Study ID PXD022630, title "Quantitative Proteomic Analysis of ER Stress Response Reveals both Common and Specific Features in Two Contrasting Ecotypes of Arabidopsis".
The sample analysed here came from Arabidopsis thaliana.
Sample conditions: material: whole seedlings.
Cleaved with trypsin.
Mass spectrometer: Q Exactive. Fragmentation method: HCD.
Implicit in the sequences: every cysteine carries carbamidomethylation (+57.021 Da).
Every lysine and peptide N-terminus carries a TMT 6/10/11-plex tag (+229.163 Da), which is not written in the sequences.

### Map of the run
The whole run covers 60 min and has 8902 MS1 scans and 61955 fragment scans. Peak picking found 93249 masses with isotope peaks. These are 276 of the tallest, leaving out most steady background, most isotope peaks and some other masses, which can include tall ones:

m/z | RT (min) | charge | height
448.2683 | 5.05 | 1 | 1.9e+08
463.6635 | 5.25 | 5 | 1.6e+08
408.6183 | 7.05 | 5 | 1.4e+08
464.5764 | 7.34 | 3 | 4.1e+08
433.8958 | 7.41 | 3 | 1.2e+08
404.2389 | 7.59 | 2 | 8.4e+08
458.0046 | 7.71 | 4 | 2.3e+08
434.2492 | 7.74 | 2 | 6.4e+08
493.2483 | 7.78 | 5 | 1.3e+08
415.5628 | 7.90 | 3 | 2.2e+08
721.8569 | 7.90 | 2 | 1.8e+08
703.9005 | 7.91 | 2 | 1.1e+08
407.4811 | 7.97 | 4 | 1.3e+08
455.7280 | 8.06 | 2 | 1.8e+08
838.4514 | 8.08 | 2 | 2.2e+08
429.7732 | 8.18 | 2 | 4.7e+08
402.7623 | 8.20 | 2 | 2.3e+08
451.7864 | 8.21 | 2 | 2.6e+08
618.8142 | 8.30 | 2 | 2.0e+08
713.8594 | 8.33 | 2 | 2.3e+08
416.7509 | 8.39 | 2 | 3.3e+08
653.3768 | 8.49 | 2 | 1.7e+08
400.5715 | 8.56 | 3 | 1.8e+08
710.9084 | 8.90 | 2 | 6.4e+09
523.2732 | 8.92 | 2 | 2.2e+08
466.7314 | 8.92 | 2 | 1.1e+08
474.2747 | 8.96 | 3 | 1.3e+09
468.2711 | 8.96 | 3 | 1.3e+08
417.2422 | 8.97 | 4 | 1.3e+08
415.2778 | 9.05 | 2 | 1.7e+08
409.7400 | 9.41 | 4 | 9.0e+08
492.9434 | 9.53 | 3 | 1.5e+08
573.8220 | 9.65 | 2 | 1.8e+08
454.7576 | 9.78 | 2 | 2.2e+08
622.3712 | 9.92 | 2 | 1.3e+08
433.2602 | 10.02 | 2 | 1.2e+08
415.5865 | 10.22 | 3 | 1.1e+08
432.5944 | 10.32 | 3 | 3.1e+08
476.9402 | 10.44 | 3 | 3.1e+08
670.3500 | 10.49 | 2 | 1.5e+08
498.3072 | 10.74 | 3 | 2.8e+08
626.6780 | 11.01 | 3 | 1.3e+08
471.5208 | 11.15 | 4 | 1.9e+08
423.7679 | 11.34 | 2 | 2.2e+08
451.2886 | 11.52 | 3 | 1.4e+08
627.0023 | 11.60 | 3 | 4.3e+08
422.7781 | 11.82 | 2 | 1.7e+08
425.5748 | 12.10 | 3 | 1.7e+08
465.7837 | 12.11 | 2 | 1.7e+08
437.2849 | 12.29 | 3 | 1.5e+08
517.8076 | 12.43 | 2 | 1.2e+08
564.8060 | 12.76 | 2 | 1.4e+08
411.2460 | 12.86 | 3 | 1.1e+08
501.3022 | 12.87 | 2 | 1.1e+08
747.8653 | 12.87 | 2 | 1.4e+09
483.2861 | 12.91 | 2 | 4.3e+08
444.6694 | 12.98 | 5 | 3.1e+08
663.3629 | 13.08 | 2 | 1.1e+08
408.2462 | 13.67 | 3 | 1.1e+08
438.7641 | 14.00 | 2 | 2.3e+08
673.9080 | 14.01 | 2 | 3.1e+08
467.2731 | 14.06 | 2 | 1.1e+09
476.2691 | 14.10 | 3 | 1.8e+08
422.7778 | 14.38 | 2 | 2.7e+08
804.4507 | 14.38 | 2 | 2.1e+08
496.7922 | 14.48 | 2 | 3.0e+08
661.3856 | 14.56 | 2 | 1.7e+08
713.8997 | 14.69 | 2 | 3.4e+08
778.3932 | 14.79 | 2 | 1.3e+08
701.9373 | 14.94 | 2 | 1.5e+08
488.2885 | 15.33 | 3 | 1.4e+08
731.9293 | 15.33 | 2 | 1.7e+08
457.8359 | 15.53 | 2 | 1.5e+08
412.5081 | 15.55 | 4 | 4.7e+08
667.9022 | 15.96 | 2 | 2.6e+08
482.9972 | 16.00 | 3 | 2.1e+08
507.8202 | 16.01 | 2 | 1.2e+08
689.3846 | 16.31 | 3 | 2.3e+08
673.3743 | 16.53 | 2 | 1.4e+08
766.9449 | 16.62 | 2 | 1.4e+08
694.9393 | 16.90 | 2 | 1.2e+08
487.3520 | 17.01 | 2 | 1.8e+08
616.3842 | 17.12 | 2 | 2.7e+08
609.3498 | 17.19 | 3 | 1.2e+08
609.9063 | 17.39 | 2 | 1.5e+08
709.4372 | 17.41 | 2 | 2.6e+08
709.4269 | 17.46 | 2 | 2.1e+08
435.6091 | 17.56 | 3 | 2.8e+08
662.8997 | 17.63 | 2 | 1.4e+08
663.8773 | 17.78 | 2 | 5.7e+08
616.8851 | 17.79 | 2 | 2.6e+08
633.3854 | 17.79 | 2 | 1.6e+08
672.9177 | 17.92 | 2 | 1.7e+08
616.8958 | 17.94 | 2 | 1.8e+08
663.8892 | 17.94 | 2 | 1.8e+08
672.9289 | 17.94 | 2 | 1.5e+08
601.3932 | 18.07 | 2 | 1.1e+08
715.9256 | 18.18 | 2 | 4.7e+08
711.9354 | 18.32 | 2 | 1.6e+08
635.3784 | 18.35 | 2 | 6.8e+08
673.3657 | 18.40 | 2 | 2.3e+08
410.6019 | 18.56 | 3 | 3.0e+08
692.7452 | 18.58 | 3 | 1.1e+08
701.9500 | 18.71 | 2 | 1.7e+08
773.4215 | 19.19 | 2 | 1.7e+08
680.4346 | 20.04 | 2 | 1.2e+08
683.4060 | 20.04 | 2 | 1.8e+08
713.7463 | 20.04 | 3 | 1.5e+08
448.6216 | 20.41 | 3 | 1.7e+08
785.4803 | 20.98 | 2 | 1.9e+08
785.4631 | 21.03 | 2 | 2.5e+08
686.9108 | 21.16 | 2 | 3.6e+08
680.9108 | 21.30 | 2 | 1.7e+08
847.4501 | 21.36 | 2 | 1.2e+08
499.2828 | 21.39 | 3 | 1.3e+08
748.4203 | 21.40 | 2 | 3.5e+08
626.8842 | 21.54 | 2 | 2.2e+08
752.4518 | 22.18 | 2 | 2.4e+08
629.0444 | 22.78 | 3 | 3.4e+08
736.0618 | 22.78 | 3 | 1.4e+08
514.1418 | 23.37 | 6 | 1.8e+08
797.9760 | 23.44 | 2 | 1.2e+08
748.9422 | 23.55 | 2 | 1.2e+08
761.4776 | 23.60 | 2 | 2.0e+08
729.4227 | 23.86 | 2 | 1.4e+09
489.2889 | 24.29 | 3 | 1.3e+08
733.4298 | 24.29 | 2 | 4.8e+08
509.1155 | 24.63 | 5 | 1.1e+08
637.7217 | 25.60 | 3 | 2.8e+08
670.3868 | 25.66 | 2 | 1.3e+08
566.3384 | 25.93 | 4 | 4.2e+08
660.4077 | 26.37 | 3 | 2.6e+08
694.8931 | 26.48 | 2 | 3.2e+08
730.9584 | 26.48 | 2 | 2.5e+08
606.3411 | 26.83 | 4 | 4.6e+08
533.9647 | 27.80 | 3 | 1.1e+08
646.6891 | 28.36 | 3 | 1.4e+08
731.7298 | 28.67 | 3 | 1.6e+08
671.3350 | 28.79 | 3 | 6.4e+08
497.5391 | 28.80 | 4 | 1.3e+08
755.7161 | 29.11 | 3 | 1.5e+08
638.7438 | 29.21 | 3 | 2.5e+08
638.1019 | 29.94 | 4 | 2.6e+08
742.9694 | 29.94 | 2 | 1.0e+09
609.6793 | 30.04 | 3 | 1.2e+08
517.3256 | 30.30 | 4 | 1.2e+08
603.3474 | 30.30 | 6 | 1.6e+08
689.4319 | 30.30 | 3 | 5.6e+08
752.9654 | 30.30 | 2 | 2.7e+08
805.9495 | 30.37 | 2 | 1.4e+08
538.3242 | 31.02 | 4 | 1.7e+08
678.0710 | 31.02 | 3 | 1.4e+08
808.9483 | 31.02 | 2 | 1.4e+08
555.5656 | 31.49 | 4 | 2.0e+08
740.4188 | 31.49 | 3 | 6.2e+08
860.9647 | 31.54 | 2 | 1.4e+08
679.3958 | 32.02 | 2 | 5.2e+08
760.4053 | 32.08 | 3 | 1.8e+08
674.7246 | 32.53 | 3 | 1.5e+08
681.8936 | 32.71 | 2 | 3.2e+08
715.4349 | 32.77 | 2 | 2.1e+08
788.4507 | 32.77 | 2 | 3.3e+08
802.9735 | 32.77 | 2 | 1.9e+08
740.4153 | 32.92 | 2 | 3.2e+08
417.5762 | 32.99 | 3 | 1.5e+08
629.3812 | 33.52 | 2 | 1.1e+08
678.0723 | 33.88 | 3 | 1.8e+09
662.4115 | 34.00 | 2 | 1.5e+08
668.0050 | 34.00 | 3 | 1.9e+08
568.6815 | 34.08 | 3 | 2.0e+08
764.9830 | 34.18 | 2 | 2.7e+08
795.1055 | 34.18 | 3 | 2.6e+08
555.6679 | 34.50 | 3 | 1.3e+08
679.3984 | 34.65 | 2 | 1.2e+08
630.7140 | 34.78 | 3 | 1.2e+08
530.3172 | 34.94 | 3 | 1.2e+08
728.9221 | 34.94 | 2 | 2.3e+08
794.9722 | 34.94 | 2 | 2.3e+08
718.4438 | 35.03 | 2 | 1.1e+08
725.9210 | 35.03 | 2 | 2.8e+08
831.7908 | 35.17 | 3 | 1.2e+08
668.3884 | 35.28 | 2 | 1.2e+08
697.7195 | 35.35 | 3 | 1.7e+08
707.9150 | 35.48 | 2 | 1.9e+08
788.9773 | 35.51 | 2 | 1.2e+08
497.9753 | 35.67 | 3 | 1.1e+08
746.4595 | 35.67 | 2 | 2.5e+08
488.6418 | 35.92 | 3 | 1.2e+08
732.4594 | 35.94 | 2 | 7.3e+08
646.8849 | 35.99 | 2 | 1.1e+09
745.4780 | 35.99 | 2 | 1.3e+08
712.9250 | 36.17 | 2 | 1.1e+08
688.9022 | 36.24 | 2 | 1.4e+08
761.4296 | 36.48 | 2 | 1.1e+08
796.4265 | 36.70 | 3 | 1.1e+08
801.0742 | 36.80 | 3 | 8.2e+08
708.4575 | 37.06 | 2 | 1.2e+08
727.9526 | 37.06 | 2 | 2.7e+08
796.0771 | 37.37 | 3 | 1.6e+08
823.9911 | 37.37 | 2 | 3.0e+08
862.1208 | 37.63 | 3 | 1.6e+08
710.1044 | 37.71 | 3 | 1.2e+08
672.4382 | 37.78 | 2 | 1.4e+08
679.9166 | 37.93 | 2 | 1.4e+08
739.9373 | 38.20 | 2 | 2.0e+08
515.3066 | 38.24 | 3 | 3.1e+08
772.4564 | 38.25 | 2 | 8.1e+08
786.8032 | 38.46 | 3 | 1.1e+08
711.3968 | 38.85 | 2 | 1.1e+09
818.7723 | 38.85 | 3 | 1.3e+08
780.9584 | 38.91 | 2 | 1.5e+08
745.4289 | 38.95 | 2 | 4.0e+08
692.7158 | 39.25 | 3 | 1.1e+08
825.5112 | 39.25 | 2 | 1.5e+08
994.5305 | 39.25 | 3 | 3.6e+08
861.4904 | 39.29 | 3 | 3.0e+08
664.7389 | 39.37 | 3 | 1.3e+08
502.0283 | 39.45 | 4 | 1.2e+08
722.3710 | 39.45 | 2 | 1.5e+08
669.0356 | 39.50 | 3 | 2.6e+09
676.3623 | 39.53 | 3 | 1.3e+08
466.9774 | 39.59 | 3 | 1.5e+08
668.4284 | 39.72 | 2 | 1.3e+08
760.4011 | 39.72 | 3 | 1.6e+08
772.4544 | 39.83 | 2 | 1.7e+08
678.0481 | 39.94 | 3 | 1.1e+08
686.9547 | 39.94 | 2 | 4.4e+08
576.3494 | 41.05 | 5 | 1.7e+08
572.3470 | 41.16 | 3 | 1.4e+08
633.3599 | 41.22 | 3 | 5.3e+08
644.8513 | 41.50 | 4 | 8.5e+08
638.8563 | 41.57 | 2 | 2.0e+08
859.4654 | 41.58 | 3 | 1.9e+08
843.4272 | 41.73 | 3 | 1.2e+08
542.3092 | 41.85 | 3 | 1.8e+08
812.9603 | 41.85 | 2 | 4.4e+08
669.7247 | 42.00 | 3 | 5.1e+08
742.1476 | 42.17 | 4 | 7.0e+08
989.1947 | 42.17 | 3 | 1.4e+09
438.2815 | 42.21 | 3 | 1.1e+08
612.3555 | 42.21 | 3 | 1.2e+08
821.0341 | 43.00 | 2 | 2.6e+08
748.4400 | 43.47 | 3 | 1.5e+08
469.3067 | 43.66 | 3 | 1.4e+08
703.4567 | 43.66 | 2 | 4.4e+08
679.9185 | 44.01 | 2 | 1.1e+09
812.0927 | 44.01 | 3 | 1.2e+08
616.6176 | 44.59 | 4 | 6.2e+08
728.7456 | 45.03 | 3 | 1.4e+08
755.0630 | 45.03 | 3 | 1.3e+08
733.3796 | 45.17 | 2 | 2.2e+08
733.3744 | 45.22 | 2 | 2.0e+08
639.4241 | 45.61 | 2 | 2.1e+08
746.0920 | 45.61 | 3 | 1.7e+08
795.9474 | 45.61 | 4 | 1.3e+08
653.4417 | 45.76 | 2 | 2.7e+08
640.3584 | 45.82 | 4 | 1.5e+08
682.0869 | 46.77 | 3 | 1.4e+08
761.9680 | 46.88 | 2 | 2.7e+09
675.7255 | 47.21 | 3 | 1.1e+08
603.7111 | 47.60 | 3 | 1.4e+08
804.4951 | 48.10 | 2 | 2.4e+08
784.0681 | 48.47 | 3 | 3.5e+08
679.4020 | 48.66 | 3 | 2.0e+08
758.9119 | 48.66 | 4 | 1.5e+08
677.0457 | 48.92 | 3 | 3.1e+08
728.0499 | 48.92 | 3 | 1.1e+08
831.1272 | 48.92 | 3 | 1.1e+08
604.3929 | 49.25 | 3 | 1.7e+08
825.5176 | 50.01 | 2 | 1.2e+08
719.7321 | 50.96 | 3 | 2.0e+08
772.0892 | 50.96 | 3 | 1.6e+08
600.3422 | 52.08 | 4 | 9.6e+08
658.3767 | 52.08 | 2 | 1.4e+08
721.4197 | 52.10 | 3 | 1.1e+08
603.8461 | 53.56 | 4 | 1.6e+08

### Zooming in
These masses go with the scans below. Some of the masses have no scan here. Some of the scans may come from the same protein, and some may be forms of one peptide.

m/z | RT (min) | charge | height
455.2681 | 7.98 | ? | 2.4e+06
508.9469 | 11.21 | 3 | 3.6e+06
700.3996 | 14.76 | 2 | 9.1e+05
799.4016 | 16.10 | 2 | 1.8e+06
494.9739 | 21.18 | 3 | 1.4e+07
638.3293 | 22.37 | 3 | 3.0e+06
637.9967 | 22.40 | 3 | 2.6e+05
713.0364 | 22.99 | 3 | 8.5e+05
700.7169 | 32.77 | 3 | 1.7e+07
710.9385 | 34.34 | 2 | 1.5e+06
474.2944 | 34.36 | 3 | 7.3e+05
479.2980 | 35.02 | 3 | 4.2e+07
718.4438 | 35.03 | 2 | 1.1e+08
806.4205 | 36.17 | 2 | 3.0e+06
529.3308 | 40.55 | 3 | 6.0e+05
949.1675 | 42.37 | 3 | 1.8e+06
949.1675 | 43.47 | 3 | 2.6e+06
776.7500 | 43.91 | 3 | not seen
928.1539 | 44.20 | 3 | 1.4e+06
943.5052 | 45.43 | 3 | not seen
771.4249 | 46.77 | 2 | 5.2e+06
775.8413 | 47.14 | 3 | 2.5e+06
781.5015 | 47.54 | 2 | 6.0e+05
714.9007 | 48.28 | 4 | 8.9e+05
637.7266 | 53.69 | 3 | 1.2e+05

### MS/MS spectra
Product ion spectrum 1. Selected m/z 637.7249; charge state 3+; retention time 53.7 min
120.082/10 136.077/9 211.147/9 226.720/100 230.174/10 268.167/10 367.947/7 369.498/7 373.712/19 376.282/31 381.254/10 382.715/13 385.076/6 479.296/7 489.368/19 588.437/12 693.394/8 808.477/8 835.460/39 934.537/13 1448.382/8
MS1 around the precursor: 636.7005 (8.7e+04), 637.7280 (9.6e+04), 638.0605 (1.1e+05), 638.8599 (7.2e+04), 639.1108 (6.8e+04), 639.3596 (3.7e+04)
Assigned peaks: y_1 +K = 376.282 | y_2 +L = 489.368 | y_3 +V = 588.437 | b_4 = 693.394 | b_6 +AA = 835.460 | b_7 +V = 934.537 | Imm-F = 120.082 | Imm-Y = 136.077 | intact tag = 230.174
Sequence: AYQTAAVLFEVLK (98%)
Source protein: Callose synthase 2 (CALS2, Q9SL03) (or a close relative)

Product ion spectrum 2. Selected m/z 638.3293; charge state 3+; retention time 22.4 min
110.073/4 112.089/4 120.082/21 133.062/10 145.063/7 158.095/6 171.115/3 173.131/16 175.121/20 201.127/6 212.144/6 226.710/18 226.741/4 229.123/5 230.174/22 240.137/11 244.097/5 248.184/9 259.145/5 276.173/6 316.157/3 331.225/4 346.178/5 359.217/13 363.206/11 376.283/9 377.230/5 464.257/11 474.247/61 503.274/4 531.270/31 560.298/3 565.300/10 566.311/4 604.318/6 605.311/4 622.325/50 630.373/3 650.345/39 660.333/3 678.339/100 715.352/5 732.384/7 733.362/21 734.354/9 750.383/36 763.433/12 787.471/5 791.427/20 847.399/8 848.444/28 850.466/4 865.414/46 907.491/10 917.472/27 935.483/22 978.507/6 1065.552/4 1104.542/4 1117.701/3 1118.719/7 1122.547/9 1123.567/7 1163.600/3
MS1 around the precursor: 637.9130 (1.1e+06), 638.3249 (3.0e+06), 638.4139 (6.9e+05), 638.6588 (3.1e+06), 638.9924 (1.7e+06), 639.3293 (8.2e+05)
Assigned peaks: y_1 +R = 175.121 | y_2 +T = 276.173 | y_3 +S = 363.206 | y_4 +T = 464.257 | y_5 +T = 565.300 | y_6 +G = 622.325 | y_7 +Q = 750.383 | y_8 +D = 865.414 | y_9 +I = 978.507 | y_10 +S = 1065.552 | y_11 +G = 1122.547 | b_1 +E = 359.217 | b_2 +N(deam) = 474.247 | b_3 +G = 531.270 | b_4 +F = 678.339 | b_5 +I = 791.427 | b_6 +G = 848.444 | b_7 +S = 935.483 | b_9 +ID = 1163.600 | y_1-NH3 = 158.095 | y_2-NH3 = 259.145 | y_3-NH3 = 346.178 | y_6-H2O = 604.318 | y_6-NH3 = 605.311 | y_7-H2O = 732.384 | y_7-NH3 = 733.362 | y_8-H2O = 847.399 | y_11-H2O = 1104.542 | b_4-H2O = 660.333 | b_7-H2O = 917.472 | a_1 = 331.225 | a_3 = 503.274 | a_4 = 650.345 | a_5 = 763.433 | a_7 = 907.491 | internal-GS = 145.063 | internal-IG = 171.115 | internal-SI-CO = 173.131 | internal-SI = 201.127 | internal-ID = 229.123 | internal-DQ = 244.097 | internal-SID = 316.157 | Imm-R-NH3 = 112.089 | Imm-F = 120.082 | intact tag = 230.174 | y_5 isotope = 566.311 | y_7-NH3 isotope = 734.354 | y_11 isotope = 1123.567
Sequence: EN(deam)GFIGSIDQGTTSTR (99%)
Source protein: Glycerol kinase (GLPK, Q9M8L4)

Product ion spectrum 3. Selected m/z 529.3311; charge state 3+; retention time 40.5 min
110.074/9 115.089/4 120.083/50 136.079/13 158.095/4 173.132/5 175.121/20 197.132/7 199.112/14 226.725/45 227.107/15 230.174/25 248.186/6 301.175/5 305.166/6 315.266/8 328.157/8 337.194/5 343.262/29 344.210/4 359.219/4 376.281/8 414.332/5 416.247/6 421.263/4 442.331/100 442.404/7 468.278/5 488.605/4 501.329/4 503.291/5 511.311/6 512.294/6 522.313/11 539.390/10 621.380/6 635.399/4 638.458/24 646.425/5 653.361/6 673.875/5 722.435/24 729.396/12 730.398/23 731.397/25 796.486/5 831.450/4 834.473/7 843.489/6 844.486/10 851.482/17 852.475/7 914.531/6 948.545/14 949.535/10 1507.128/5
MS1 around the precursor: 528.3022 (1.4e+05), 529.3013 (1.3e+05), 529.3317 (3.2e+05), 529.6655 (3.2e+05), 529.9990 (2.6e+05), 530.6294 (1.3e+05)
Assigned peaks: y_1 +R = 175.121 | y_3 +VF = 421.263 | y_4 +T = 522.313 | y_5 +V = 621.380 | y_6 +T = 722.435 | y_7 +E = 851.482 | y_8 +P = 948.545 | b_1 +L = 343.262 | b_2 +V = 442.331 | b_3 +P = 539.390 | b_4 +V = 638.458 | y_1-NH3 = 158.095 | y_2-NH3 = 305.166 | a_1 = 315.266 | a_2 = 414.332 | internal-VP = 197.132 | internal-PE-CO = 199.112 | internal-PE = 227.107 | internal-PET = 328.157 | Imm-F = 120.083 | intact tag = 230.174 | y_7 isotope = 852.475 | y_8 isotope = 949.535
Sequence: LVPVPETVTVFR (99%)
Source protein: Berberine bridge enzyme-like 21 (At4g20840, Q9SVG3)

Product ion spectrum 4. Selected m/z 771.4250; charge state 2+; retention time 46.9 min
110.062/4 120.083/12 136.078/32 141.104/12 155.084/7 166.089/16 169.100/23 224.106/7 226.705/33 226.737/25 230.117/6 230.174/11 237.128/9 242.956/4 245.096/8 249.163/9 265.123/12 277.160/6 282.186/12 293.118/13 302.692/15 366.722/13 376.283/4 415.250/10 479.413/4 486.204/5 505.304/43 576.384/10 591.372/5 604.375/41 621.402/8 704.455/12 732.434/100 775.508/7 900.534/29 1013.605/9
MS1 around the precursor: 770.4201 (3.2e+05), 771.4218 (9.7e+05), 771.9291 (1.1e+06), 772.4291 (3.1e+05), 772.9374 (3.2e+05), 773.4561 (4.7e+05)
Assigned peaks: y_1 +F = 166.089 | y_2 +A = 237.128 | b_3 +GAF = 505.304 | b_4 +V = 604.375 | b_5 +Q = 732.434 | b_7 +PA = 900.534 | b_8 +L = 1013.605 | a_4 = 576.384 | internal-PA-CO = 141.104 | internal-PA = 169.100 | internal-LY-CO = 249.163 | internal-YE-CO = 265.123 | internal-LY = 277.160 | internal-PAL = 282.186 | internal-YE = 293.118 | Imm-F = 120.083 | Imm-Y = 136.078 | intact tag = 230.174
Sequence: GAFVQPALYEAF (99%)
Source protein: Sucrose synthase (C24_LOCUS22763, A0A5S9Y601) (or a close relative)

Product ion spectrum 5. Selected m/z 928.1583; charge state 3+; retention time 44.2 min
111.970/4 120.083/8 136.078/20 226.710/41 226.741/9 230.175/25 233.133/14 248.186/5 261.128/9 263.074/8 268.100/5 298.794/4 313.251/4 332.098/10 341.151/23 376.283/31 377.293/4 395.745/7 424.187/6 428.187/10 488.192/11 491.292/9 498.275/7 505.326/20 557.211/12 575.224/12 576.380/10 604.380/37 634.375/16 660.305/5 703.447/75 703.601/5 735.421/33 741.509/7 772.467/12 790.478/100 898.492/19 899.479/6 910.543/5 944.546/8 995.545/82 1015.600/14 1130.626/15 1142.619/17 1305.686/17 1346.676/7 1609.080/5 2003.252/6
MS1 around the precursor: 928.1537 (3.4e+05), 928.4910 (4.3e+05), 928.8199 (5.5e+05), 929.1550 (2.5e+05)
Assigned peaks: y_1 +K = 376.283 | y_2 +E = 505.326 | y_3 +E = 634.375 | y_4 +T = 735.421 | y_5 +Y = 898.492 | y_6 +P = 995.545 | y_6++ = 498.275 | y_7 +F = 1142.619 | y_8 +Y = 1305.686 | b_2 +FN = 491.292 | b_3 +I = 604.380 | b_4 +V = 703.447 | b_5 +S = 790.478 | b_7 +PG = 944.546 | b_8 +A = 1015.600 | b_9 +D = 1130.626 | b_5-H2O = 772.467 | b_11-H2O = 1346.676 | a_3 = 576.380 | internal-PY-CO = 233.133 | internal-PY = 261.128 | internal-DM(ox) = 263.074 | internal-PGAD = 341.151 | internal-PGADM(ox) = 488.192 | internal-PGADM(ox)S = 575.224 | Imm-F = 120.083 | Imm-Y = 136.078 | intact tag = 230.175 | y_1 isotope = 377.293
Sequence: FNIVSPGADM(ox)SIYFPYTEEK (99%)
Source protein: Sucrose synthase (C24_LOCUS22763, A0A5S9Y601)

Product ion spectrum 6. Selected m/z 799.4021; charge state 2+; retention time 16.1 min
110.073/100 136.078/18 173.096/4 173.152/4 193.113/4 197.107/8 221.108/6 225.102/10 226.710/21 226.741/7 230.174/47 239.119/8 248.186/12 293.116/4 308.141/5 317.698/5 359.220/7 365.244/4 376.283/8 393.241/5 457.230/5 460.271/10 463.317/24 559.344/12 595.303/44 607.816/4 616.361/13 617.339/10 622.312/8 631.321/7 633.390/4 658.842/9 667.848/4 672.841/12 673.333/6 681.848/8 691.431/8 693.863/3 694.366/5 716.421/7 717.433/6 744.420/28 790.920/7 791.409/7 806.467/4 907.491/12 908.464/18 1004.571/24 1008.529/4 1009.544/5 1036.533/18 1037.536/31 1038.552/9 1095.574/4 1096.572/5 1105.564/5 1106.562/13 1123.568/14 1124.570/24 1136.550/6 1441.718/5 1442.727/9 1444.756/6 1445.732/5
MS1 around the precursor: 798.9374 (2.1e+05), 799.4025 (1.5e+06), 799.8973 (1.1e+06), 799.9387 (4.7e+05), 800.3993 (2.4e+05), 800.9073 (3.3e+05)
Assigned peaks: b_1 +E = 359.220 | b_2 +T = 460.271 | b_3 +V = 559.344 | b_4 +G = 616.361 | b_5 +Q = 744.420 | b_6 +Y = 907.491 | b_7 +E = 1036.533 | b_8 +S = 1123.568 | y_4-H2O = 457.230 | b_8-H2O = 1105.564 | b_9-NH3++ = 622.312 | a_5 = 716.421 | a_7 = 1008.529 | a_8 = 1095.574 | Imm-H = 110.073 | Imm-Y = 136.078 | intact tag = 230.174 | a_5 isotope = 717.433 | a_7 isotope = 1009.544 | a_8 isotope = 1096.572
Sequence: ETVGQYESHTAF (99%)
Source protein: Sucrose synthase (C24_LOCUS22763, A0A5S9Y601)

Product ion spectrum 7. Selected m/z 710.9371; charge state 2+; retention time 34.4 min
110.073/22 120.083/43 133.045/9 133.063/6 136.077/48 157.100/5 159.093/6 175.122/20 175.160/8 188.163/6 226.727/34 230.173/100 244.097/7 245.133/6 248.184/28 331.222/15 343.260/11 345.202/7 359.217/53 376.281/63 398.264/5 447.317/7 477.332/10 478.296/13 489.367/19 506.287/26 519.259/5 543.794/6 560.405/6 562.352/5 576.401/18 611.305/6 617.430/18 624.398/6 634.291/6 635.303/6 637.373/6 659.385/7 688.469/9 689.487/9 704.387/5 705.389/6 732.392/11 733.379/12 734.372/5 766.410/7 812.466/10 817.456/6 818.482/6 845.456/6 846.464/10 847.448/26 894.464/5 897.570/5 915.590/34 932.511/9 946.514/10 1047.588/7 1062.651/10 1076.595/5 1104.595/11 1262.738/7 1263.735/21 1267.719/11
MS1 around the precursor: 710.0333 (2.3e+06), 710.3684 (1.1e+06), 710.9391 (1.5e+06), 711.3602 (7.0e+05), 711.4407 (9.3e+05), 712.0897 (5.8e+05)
Assigned peaks: y_1 +K = 376.281 | y_2 +L = 489.367 | y_3 +S = 576.401 | y_4 +L = 689.487 | y_6 +PE = 915.590 | y_7 +F = 1062.651 | b_1 +E = 359.217 | b_2 +F = 506.287 | b_4 +PE = 732.392 | b_5 +L = 845.456 | b_6 +S = 932.511 | y_6-H2O = 897.570 | a_1 = 331.222 | a_2 = 478.296 | a_4 = 704.387 | Imm-F = 120.083 | intact tag = 230.173
Sequence: EFPELSLK (95%)
Source protein: Berberine bridge enzyme-like 21 (At4g20840, Q9SVG3)
Another precursor seems to contribute: INTSSDVTGVEIAGALK (3+, m/z 711.75): y_3 = 560.405 | y_4 = 617.430 | y_5 = 688.469 | b_6 = 847.448 | b_7 = 946.514 | b_9 = 1104.595

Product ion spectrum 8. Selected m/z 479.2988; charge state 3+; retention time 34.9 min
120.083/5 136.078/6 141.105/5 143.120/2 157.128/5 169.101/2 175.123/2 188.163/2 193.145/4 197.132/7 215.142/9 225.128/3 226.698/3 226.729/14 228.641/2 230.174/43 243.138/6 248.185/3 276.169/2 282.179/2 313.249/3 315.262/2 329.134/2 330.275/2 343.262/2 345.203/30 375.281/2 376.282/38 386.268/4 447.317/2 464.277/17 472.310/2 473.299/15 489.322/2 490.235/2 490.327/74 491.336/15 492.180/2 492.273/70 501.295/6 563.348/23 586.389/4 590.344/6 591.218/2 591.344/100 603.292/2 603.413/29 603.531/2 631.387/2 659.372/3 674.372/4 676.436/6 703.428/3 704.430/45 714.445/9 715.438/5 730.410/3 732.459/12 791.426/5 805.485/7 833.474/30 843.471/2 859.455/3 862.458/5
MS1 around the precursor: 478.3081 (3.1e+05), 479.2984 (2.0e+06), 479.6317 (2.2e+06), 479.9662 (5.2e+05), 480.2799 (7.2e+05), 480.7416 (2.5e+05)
Assigned peaks: y_1 +K = 376.282 | y_2 +N = 490.327 | y_3 +L = 603.413 | y_4 +E = 732.459 | b_1 +D = 345.203 | b_2 +F = 492.273 | b_3 +V = 591.344 | b_4 +L = 704.430 | b_5 +E = 833.474 | y_2-H2O = 472.310 | y_3-NH3 = 586.389 | y_4-H2O = 714.445 | y_4-NH3 = 715.438 | a_2 = 464.277 | a_3 = 563.348 | a_4 = 676.436 | a_5 = 805.485 | p-H2O+++ = 473.299 | internal-LE-CO = 215.142 | internal-LE-H2O = 225.128 | internal-LE = 243.138 | Imm-F = 120.083 | intact tag = 230.174 | y_2 isotope = 491.336
Sequence: DFVLELNK (99%)
Source protein: Caffeoyl-CoA O-methyltransferase 1 (CCOAOMT1, O49499)

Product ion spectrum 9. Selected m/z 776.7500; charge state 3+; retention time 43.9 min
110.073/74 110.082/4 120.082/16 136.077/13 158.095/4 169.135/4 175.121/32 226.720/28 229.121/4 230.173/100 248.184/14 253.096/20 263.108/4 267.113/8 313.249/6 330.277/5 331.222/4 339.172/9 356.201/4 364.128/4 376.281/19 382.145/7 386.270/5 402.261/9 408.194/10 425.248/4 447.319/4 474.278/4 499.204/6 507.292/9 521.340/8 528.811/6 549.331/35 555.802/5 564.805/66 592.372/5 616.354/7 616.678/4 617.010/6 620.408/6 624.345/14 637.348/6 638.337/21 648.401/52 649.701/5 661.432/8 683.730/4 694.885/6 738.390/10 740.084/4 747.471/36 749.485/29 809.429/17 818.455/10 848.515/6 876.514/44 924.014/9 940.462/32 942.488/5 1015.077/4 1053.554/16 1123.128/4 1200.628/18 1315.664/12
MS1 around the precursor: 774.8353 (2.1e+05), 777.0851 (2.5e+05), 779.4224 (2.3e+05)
Assigned peaks: y_1 +R = 175.121 | y_4 +LAD = 474.278 | y_6 +TY = 738.390 | y_7 +A = 809.429 | y_8 +M = 940.462 | y_9 +I = 1053.554 | y_10 +F = 1200.628 | y_11 +D = 1315.664 | b_1 +T = 331.222 | b_2 +A = 402.261 | b_3 +F = 549.331 | b_4 +V = 648.401 | b_5 +V = 747.471 | b_6 +E = 876.514 | b_7++ +H = 507.292 | b_8++ +D = 564.805 | b_9++ +F = 638.337 | b_10++ +I = 694.885 | y_1-NH3 = 158.095 | b_8-H2O++ = 555.802 | a_3 = 521.340 | a_4 = 620.408 | a_6 = 848.515 | internal-VE = 229.121 | internal-HD = 253.096 | internal-DF = 263.108 | internal-EH = 267.113 | internal-EHD-H2O = 364.128 | internal-EHD = 382.145 | Imm-H = 110.073 | Imm-F = 120.082 | Imm-Y = 136.077 | intact tag = 230.173
Sequence: TAFVVEHDFIMATYLADR (99%)
Source protein: ABC transporter E family member 2 (ABCE2, Q8LPJ4)

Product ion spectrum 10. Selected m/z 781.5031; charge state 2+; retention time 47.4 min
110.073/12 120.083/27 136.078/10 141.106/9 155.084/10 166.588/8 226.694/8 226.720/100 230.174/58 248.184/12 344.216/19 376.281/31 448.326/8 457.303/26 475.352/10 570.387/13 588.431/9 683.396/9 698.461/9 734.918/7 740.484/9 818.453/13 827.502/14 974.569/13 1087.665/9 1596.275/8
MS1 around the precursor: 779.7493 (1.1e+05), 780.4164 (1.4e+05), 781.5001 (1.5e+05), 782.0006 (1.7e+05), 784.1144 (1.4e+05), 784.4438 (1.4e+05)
Assigned peaks: y_1 +K = 376.281 | y_2 +V = 475.352 | y_3 +L = 588.431 | b_1 +N = 344.216 | b_2 +L = 457.303 | b_3 +L = 570.387 | b_4 +Q = 698.461 | b_5 +E = 827.502 | b_6 +F = 974.569 | b_7 +L = 1087.665 | Imm-F = 120.083 | intact tag = 230.174
Sequence: NLLQEFLVK (99%)
Source protein: Callose synthase 2 (CALS2, Q9SL03)

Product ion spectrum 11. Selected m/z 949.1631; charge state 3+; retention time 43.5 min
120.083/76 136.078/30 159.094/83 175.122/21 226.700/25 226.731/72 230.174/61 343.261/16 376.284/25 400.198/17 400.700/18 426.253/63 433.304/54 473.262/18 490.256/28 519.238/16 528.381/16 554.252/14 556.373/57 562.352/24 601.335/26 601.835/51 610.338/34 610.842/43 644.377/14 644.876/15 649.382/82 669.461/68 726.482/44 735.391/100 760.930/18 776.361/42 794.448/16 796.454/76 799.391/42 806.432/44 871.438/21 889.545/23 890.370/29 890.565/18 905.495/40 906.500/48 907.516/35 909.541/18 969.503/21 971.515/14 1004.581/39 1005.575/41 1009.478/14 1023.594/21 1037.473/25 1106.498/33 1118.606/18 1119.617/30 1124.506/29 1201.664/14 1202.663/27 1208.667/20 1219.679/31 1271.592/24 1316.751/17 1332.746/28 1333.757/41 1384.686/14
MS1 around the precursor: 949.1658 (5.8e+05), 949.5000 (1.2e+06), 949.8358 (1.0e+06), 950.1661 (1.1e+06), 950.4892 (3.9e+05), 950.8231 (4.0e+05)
Assigned peaks: y_1 +R = 175.122 | y_4 +APM(ox) = 490.256 | y_7 +PPD = 799.391 | y_7++ = 400.198 | y_9 +VA = 969.503 | b_1 +I = 343.261 | b_4 +GGV = 556.373 | b_5 +I = 669.461 | b_6 +G = 726.482 | b_7 +Y = 889.545 | b_8 +D = 1004.581 | b_9 +N = 1118.606 | b_10 +T = 1219.679 | b_11 +L = 1332.746 | y_4-CH4SO = 426.253 | y_7-CH4SO = 735.391 | y_8-CH4SO = 806.432 | y_9-CH4SO = 905.495 | b_10-H2O = 1201.664 | b_10-NH3 = 1202.663 | a_4 = 528.381 | Imm-Y = 136.078 | Imm-W = 159.094 | intact tag = 230.174 | y_7++ isotope = 400.700 | b_8 isotope = 1005.575 | b_11 isotope = 1333.757
Sequence: IGGVIGYDNTLWN(deam)GSVVAPPDAPM(ox)R (80%); else IGGVIGYDNTLWNGSVVAPPDAPM(ox)R at M+1 (5%)
Source protein: Caffeoyl-CoA O-methyltransferase 1 (CCOAOMT1, O49499)

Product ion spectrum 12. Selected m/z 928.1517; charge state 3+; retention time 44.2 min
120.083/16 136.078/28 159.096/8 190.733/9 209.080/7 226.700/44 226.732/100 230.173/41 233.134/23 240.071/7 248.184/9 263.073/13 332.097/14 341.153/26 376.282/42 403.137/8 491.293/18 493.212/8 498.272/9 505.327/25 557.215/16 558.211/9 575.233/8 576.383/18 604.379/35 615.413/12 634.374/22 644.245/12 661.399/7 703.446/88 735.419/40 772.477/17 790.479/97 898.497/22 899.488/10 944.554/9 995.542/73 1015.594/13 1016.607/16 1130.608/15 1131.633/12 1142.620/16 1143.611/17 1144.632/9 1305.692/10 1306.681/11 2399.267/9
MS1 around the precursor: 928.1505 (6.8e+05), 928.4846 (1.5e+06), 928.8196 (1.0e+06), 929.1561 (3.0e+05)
The same precursor as scan 5 and at about the same time. Recurring here: that scan's y_2, y_3, y_4, y_5, y_6, y_6++, y_7 and y_8.
Assigned peaks: y_1 +K = 376.282 | y_2 +E = 505.327 | y_3 +E = 634.374 | y_4 +T = 735.419 | y_5 +Y = 898.497 | y_6 +P = 995.542 | y_6++ = 498.272 | y_7 +F = 1142.620 | y_8 +Y = 1305.692 | b_2 +FN = 491.293 | b_3 +I = 604.379 | b_4 +V = 703.446 | b_5 +S = 790.479 | b_7 +PG = 944.554 | b_8 +A = 1015.594 | b_9 +D = 1130.608 | b_5-H2O = 772.477 | a_3 = 576.383 | internal-DM(ox) = 263.073 | internal-PGAD = 341.153 | Imm-F = 120.083 | Imm-Y = 136.078 | intact tag = 230.173 | y_5 isotope = 899.488 | b_8 isotope = 1016.607 | y_7 isotope = 1143.611 | y_7 2nd isotope = 1144.632 | y_8 isotope = 1306.681
Sequence: FNIVSPGADM(ox)SIYFPYTEEK (99%)
Source protein: Sucrose synthase (C24_LOCUS22763, A0A5S9Y601)

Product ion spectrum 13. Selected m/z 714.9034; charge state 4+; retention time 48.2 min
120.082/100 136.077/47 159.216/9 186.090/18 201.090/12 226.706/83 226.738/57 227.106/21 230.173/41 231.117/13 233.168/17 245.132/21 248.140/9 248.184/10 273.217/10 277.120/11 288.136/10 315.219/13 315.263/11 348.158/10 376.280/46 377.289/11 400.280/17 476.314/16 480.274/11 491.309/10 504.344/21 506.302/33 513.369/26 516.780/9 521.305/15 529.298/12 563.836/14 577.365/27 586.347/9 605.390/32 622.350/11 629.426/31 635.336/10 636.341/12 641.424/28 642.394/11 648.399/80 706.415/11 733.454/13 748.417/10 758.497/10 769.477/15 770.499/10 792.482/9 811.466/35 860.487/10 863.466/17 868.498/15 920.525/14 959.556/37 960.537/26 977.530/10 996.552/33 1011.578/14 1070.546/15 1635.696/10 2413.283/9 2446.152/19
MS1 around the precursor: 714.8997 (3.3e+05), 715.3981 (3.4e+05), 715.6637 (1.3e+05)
Assigned peaks: y_1 +K = 376.280 | y_2 +Q = 504.344 | y_3 +T = 605.390 | y_4 +Q = 733.454 | y_6 +PE = 959.556 | y_6++ = 480.274 | b_2 +GI = 400.280 | b_3 +L = 513.369 | b_4 +Q = 641.424 | b_5 +Q = 769.477 | b_7 +NQ = 1011.578 | y_8-NH3++ = 563.836 | internal-AEF = 348.158 | Imm-F = 120.082 | intact tag = 230.173 | y_1 isotope = 377.289
Sequence: GILQQNQIIAEFEALPEQTQK (90%)
Source protein: Sucrose synthase (C24_LOCUS22763, A0A5S9Y601)

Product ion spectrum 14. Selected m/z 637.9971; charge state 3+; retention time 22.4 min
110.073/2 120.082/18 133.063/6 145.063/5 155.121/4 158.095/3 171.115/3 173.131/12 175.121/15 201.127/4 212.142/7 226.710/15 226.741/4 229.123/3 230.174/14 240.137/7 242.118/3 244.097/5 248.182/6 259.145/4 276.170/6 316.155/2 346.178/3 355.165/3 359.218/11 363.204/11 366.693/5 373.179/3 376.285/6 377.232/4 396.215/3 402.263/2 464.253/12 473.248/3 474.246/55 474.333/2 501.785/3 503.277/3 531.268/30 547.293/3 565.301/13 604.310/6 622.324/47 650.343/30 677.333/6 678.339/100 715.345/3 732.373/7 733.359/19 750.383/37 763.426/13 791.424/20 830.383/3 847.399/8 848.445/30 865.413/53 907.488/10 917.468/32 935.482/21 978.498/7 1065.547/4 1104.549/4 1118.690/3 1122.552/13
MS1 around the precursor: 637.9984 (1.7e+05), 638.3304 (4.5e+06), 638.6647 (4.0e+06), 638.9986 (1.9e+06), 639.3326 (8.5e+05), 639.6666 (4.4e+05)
Compared with scan 2, this peptide measures about 1.00 Da lighter. Shared peaks include that scan's y_3, y_4, y_5, y_6, y_7, y_8, y_9 and y_11.
Assigned peaks: y_1 +R = 175.121 | y_2 +T = 276.170 | y_3 +S = 363.204 | y_4 +T = 464.253 | y_5 +T = 565.301 | y_6 +G = 622.324 | y_7 +Q = 750.383 | y_8 +D = 865.413 | y_9 +I = 978.498 | y_11 +GS = 1122.552 | b_1 +E = 359.218 | y_1-NH3 = 158.095 | y_2-NH3 = 259.145 | y_3-NH3 = 346.178 | y_5-H2O = 547.293 | y_6-H2O = 604.310 | y_7-H2O = 732.373 | y_7-NH3 = 733.359 | y_7-H2O++ = 366.693 | y_8-H2O = 847.399 | y_11-H2O = 1104.549 | b_7-NH3 = 917.468 | internal-GS = 145.063 | internal-IG = 171.115 | internal-SI-CO = 173.131 | internal-SI = 201.127 | internal-ID = 229.123 | internal-DQ = 244.097 | internal-SID = 316.155 | internal-GSID = 373.179 | Imm-F = 120.082 | intact tag = 230.174
Sequence: ENGFIGSIDQGTTSTR (99%)
Source protein: Glycerol kinase (GLPK, Q9M8L4)

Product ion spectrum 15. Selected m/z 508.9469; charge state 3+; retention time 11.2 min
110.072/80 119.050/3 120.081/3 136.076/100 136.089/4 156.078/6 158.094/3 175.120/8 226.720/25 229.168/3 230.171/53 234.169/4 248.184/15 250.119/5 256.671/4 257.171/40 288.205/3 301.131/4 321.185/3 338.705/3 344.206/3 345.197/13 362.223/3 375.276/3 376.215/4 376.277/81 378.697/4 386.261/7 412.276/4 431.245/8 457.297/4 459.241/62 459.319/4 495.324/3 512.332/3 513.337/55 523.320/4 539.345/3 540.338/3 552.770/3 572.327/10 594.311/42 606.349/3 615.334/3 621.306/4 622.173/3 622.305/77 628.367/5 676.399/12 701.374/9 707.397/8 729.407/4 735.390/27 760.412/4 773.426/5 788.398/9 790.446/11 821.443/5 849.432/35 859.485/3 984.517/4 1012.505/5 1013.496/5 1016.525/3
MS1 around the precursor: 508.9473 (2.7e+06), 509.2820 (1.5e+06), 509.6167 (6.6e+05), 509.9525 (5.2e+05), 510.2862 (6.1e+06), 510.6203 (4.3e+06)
Assigned peaks: y_1 +K = 376.277 | y_2 +H = 513.337 | y_2++ = 257.171 | y_3 +Y = 676.399 | y_3++ = 338.705 | y_4 +N = 790.446 | b_1 +D = 345.197 | b_2 +N = 459.241 | b_3 +Y = 622.305 | b_4 +I = 735.390 | b_5 +N = 849.432 | b_6 +Y = 1012.505 | y_2-H2O = 495.324 | a_2 = 431.245 | a_3 = 594.311 | a_4 = 707.397 | a_5 = 821.443 | internal-YH = 301.131 | Imm-H = 110.072 | Imm-Y = 136.076 | intact tag = 230.171 | b_6 isotope = 1013.496
Sequence: DNYINYHK (90%)
Source protein: Caffeoyl-CoA O-methyltransferase 1 (CCOAOMT1, O49499)

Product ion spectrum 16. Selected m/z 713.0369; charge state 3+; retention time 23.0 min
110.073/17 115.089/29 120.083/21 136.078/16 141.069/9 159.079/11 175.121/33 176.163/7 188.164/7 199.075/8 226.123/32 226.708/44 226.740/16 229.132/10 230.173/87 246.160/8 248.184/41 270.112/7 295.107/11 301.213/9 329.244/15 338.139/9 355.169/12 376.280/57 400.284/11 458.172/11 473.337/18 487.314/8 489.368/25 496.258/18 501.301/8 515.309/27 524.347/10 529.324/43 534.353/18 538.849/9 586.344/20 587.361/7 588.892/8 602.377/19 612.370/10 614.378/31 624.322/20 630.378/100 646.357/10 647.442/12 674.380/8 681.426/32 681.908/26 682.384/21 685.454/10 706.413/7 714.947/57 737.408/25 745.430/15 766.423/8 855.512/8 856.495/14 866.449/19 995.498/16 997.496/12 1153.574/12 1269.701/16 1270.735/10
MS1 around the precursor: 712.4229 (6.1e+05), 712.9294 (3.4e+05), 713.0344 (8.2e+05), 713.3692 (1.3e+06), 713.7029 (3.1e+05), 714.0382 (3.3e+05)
Assigned peaks: y_1 +R = 175.121 | y_2 +A = 246.160 | y_4 +SY = 496.258 | y_5 +Q = 624.322 | y_6 +I = 737.408 | y_7 +E = 866.449 | y_8 +E = 995.498 | y_10 +SA = 1153.574 | b_1 +V = 329.244 | b_2 +A = 400.284 | b_3 +E = 529.324 | b_4 +T = 630.378 | y_2-NH3 = 229.132 | b_4-H2O = 612.370 | a_4 = 602.377 | internal-PQE = 355.169 | Imm-Y = 136.078 | intact tag = 230.173
Sequence: VAETPQESAEEIQSYAR (99%)
Source protein: ABC transporter E family member 2 (ABCE2, Q8LPJ4)

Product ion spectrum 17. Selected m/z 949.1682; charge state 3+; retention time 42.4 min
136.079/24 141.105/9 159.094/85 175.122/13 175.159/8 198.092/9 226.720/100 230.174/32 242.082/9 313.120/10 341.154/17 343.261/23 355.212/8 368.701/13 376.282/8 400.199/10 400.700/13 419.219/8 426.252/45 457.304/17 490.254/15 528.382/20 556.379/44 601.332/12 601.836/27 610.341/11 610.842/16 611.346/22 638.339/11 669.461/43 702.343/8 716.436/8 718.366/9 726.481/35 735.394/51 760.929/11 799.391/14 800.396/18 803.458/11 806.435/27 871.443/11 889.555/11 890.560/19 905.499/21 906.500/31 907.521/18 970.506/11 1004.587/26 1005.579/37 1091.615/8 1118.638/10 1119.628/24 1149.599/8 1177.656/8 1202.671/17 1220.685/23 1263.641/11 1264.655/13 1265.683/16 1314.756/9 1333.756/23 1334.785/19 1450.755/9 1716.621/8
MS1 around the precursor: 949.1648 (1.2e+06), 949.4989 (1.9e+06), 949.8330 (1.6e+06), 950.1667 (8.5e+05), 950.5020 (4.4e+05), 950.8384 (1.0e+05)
Assigned peaks: y_1 +R = 175.122 | y_3 +PM(ox) = 419.219 | y_4 +A = 490.254 | y_6 +PD = 702.343 | y_7 +P = 799.391 | y_7++ = 400.199 | b_1 +I = 343.261 | b_3 +GG = 457.304 | b_4 +V = 556.379 | b_5 +I = 669.461 | b_6 +G = 726.481 | b_7 +Y = 889.555 | b_8 +D = 1004.587 | b_9 +N(deam) = 1119.628 | b_10 +T = 1220.685 | b_11 +L = 1333.756 | y_3-CH4SO = 355.212 | y_4-CH4SO = 426.252 | y_6-CH4SO = 638.339 | y_7-CH4SO = 735.394 | y_8-CH4SO = 806.435 | y_9-CH4SO = 905.499 | b_10-H2O = 1202.671 | a_4 = 528.382 | a_9 = 1091.615 | Imm-Y = 136.079 | Imm-W = 159.094 | intact tag = 230.174
Sequence: IGGVIGYDN(deam)TLWNGSVVAPPDAPM(ox)R (65%); else IGGVIGYDNTLWN(deam)GSVVAPPDAPM(ox)R (15%); else IGGVIGYDNTLWNGSVVAPPDAPM(ox)R at M+1 (5%)
Source protein: Caffeoyl-CoA O-methyltransferase 1 (CCOAOMT1, O49499)

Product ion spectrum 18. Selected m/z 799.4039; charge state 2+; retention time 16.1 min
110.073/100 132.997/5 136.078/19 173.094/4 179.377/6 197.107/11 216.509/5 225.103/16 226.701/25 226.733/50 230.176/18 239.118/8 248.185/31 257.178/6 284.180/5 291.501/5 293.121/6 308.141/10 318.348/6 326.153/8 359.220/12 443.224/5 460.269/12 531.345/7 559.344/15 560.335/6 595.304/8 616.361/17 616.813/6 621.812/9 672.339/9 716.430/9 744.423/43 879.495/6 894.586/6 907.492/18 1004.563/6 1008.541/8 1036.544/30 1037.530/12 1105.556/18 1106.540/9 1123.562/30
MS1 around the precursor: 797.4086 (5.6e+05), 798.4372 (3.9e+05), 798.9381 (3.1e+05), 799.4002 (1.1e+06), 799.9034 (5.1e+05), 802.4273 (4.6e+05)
The same precursor as scan 6 and at about the same time. Recurring here: scan 6's b_1, b_2, b_3, b_4, b_5, b_6, b_7 and b_8.
Assigned peaks: b_1 +E = 359.220 | b_2 +T = 460.269 | b_3 +V = 559.344 | b_4 +G = 616.361 | b_5 +Q = 744.423 | b_6 +Y = 907.492 | b_7 +E = 1036.544 | b_8 +S = 1123.562 | b_8-H2O = 1105.556 | b_8-NH3 = 1106.540 | b_9-H2O++ = 621.812 | b_10-H2O++ = 672.339 | a_3 = 531.345 | a_5 = 716.430 | a_6 = 879.495 | a_7 = 1008.541 | internal-TA = 173.094 | internal-SH-CO = 197.107 | internal-SH = 225.103 | internal-HT = 239.118 | internal-YE = 293.121 | internal-SHT-H2O = 308.141 | internal-SHT = 326.153 | Imm-H = 110.073 | Imm-Y = 136.078 | intact tag = 230.176 | b_7 isotope = 1037.530
Sequence: ETVGQYESHTAF (99%)
Source protein: Sucrose synthase (C24_LOCUS22763, A0A5S9Y601)

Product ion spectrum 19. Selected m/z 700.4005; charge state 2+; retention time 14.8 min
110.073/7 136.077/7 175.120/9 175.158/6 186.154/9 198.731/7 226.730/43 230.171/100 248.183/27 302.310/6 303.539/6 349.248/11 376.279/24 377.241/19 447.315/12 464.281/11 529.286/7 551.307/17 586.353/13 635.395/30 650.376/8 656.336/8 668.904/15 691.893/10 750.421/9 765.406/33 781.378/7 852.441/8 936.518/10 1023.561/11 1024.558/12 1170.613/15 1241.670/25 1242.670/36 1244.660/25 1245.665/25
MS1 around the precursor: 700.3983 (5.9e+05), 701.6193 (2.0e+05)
Assigned peaks: y_1 +K = 376.279 | y_2 +A = 447.315 | y_4 +ST = 635.395 | y_5 +D = 750.421 | y_7 +SV = 936.518 | y_8 +S = 1023.561 | b_1 +F = 377.241 | b_2 +S = 464.281 | b_3 +S = 551.307 | b_4 +V = 650.376 | b_5 +D = 765.406 | b_6 +S = 852.441 | a_1 = 349.248 | p-NH3++ = 691.893 | intact tag = 230.171 | y_8 isotope = 1024.558
Sequence: FSSVDSTAK (99%)
Source protein: DUF2062 domain-containing protein (At1g33490, A0A654EF19)

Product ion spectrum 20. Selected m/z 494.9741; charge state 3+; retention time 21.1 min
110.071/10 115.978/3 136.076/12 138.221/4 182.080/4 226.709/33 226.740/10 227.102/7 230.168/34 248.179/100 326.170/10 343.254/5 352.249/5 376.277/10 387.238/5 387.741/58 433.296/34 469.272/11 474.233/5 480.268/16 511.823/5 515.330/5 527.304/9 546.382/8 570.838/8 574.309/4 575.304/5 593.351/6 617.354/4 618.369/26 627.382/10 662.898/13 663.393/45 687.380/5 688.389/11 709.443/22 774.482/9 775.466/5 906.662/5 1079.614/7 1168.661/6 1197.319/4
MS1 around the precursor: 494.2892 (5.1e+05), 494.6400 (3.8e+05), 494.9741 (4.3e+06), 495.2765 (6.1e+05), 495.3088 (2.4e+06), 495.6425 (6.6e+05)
Assigned peaks: no ion series assigned
Sequence: unknown

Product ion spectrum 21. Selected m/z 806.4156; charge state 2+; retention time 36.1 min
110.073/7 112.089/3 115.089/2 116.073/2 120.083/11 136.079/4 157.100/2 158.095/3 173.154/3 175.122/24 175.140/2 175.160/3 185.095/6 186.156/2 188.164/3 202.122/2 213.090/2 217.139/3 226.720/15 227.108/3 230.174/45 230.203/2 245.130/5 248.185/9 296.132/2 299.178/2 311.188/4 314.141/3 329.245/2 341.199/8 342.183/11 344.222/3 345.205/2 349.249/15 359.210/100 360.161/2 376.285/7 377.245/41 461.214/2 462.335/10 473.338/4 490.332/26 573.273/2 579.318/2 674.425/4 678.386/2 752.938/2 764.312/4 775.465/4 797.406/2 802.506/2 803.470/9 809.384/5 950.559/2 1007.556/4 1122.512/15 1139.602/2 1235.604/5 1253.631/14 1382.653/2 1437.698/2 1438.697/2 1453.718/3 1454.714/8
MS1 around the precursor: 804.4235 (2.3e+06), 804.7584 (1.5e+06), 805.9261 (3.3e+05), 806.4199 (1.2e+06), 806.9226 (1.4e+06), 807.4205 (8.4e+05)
Assigned peaks: y_1 +R = 175.122 | y_3 +PS = 359.210 | y_7 = 809.384 | y_10 +PSE = 1122.512 | y_11 +L = 1235.604 | b_1 +F = 377.245 | b_2 +L = 490.332 | b_4 +PS = 674.425 | b_5 +E = 803.470 | b_7 +FG = 1007.556 | b_9 +MD = 1253.631 | b_11 +PS = 1437.698 | y_1-NH3 = 158.095 | y_2-NH3 = 245.130 | y_3-H2O = 341.199 | y_3-NH3 = 342.183 | a_1 = 349.249 | a_2 = 462.335 | a_5 = 775.465 | p-H2O++ = 797.406 | internal-PS-CO = 157.100 | internal-PS = 185.095 | internal-DP = 213.090 | internal-PSE-H2O = 296.132 | internal-PSE = 314.141 | internal-PSEF = 461.214 | Imm-R-NH3 = 112.089 | Imm-F = 120.083 | intact tag = 230.174 | b_11 isotope = 1438.697
Sequence: FLPSEFGMDPSR (99%)
Source protein: Pinoresinol reductase 2 (PRR2, Q9SVP6)

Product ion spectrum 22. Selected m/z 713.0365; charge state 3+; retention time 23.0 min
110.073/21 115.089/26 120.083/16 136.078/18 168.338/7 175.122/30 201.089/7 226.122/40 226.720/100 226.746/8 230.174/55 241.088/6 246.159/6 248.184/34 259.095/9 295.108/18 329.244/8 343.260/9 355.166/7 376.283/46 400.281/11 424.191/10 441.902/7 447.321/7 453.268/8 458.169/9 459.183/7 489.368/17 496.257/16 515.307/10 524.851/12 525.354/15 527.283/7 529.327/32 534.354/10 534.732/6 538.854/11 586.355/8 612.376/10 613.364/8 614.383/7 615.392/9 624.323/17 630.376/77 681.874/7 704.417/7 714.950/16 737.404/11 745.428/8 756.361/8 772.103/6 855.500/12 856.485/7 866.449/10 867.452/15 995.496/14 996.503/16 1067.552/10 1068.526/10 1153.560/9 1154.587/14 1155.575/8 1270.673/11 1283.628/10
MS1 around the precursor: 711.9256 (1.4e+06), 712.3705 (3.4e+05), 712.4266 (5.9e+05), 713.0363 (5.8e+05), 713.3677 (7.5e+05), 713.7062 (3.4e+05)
The same precursor as scan 16 and at about the same time. Shared peaks include scan 16's y_1, y_2, y_4, y_5, y_6, y_7, y_8 and y_10.
Assigned peaks: y_1 +R = 175.122 | y_2 +A = 246.159 | y_4 +SY = 496.257 | y_5 +Q = 624.323 | y_6 +I = 737.404 | y_7 +E = 866.449 | y_8 +E = 995.496 | y_10 +SA = 1153.560 | b_1 +V = 329.244 | b_2 +A = 400.281 | b_3 +E = 529.327 | b_4 +T = 630.376 | b_6 +PQ = 855.500 | internal-PQE = 355.166 | Imm-Y = 136.078 | intact tag = 230.174 | y_8 isotope = 996.503
Sequence: VAETPQESAEEIQSYAR (99%)
Source protein: ABC transporter E family member 2 (ABCE2, Q8LPJ4)

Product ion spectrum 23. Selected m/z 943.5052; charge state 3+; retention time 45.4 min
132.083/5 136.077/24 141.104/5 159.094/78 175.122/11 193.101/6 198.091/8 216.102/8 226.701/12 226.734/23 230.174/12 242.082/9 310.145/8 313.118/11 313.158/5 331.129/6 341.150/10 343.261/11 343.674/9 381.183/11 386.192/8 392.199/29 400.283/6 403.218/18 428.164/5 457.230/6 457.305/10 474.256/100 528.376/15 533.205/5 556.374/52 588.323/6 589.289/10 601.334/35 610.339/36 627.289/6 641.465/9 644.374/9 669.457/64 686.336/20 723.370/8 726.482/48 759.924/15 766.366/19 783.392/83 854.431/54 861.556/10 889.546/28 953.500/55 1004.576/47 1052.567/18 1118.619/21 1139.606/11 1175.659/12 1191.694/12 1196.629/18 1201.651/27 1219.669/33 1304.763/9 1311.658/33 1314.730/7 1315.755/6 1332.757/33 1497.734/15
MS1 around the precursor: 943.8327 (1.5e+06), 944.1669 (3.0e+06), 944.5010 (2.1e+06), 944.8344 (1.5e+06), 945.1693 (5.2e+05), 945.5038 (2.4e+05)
Assigned peaks: y_1 +R = 175.122 | y_3 +PM = 403.218 | y_4 +A = 474.256 | y_5 +D = 589.289 | y_6 +P = 686.336 | y_6++ = 343.674 | y_7 +P = 783.392 | y_7++ = 392.199 | y_8 +A = 854.431 | y_9 +V = 953.500 | y_10 +V = 1052.567 | y_11 +S = 1139.606 | y_12 +G = 1196.629 | b_1 +I = 343.261 | b_2 +G = 400.283 | b_3 +G = 457.305 | b_4 +V = 556.374 | b_5 +I = 669.457 | b_6 +G = 726.482 | b_7 +Y = 889.546 | b_8 +D = 1004.576 | b_9 +N = 1118.619 | b_10 +T = 1219.669 | b_11 +L = 1332.757 | y_3-NH3 = 386.192 | y_4-NH3 = 457.230 | y_7-NH3 = 766.366 | b_10-H2O = 1201.651 | a_4 = 528.376 | a_5 = 641.465 | a_7 = 861.556 | a_11 = 1304.763 | internal-NT-H2O = 198.091 | internal-NT = 216.102 | internal-PPD = 310.145 | internal-DNT-H2O = 313.118 | internal-DNT = 331.129 | internal-APPD = 381.183 | Imm-Y = 136.077 | Imm-W = 159.094 | intact tag = 230.174
Sequence: IGGVIGYDNTLWNGSVVAPPDAPMR (99%)
Source protein: Caffeoyl-CoA O-methyltransferase 1 (CCOAOMT1, O49499)

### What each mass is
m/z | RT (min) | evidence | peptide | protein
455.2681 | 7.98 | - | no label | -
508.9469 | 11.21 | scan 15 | DNYINYHK | CCOAOMT1
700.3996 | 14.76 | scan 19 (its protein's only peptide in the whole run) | FSSVDSTAK | DUF2062 domain-containing protein (A0A654EF19) (rests on one peptide)
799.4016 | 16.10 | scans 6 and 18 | ETVGQYESHTAF | Sucrose synthase (A0A5S9Y601)
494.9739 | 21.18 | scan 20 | no label | -
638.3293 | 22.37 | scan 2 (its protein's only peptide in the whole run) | EN(deam)GFIGSIDQGTTSTR | GLPK (rests on one peptide)
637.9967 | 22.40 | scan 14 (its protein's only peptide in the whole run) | ENGFIGSIDQGTTSTR | GLPK (rests on one peptide)
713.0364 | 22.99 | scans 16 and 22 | VAETPQESAEEIQSYAR | ABCE2
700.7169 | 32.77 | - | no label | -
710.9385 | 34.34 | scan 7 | EFPELSLK | At4g20840
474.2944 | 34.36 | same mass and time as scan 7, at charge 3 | EFPELSLK | At4g20840
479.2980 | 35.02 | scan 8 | DFVLELNK | CCOAOMT1
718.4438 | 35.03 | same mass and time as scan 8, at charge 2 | DFVLELNK | CCOAOMT1
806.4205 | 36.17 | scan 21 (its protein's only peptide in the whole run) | FLPSEFGMDPSR | PRR2 (rests on one peptide)
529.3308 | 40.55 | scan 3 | LVPVPETVTVFR | At4g20840
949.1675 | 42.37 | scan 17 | IGGVIGYDN(deam)TLWNGSVVAPPDAPM(ox)R (modification uncertain) | CCOAOMT1
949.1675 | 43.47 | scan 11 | IGGVIGYDNTLWN(deam)GSVVAPPDAPM(ox)R (uncertain) | CCOAOMT1
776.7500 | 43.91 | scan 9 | TAFVVEHDFIMATYLADR | ABCE2
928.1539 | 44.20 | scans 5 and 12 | FNIVSPGADM(ox)SIYFPYTEEK | Sucrose synthase (A0A5S9Y601)
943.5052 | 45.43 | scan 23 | IGGVIGYDNTLWNGSVVAPPDAPMR | CCOAOMT1
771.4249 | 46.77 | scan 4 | GAFVQPALYEAF | Sucrose synthase (A0A5S9Y601) (or a close relative)
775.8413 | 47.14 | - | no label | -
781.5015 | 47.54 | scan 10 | NLLQEFLVK | CALS2
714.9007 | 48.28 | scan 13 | GILQQNQIIAEFEALPEQTQK | Sucrose synthase (A0A5S9Y601)
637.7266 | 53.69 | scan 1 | AYQTAAVLFEVLK | CALS2 (or a close relative)

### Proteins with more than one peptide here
- Scans 1 and 10: 2 peptides of Callose synthase 2 (CALS2, Q9SL03). These scans cover residues 143-155 and 1352-1360 of its 1950 residues. 1 of the peptides could also come from a close relative.
- Scans 3 and 7: 2 peptides of Berberine bridge enzyme-like 21 (At4g20840, Q9SVG3). These scans cover residues 253-264 and 330-337 of its 539 residues.
- Scans 4, 5, 6, 12, 13 and 18: 4 peptides of Sucrose synthase (C24_LOCUS22763, A0A5S9Y601). These scans cover residues 42-62, 491-502, 521-540 and 666-677 of its 808 residues. 1 of the peptides could also come from a close relative.
- Scans 8, 11, 15, 17 and 23: 3 peptides of Caffeoyl-CoA O-methyltransferase 1 (CCOAOMT1, O49499). These scans cover residues 179-186, 194-218 and 226-233 of its 259 residues.
- Scans 9, 16 and 22: 2 peptides of ABC transporter E family member 2 (ABCE2, Q8LPJ4). These scans cover residues 333-349 and 520-537 of its 605 residues.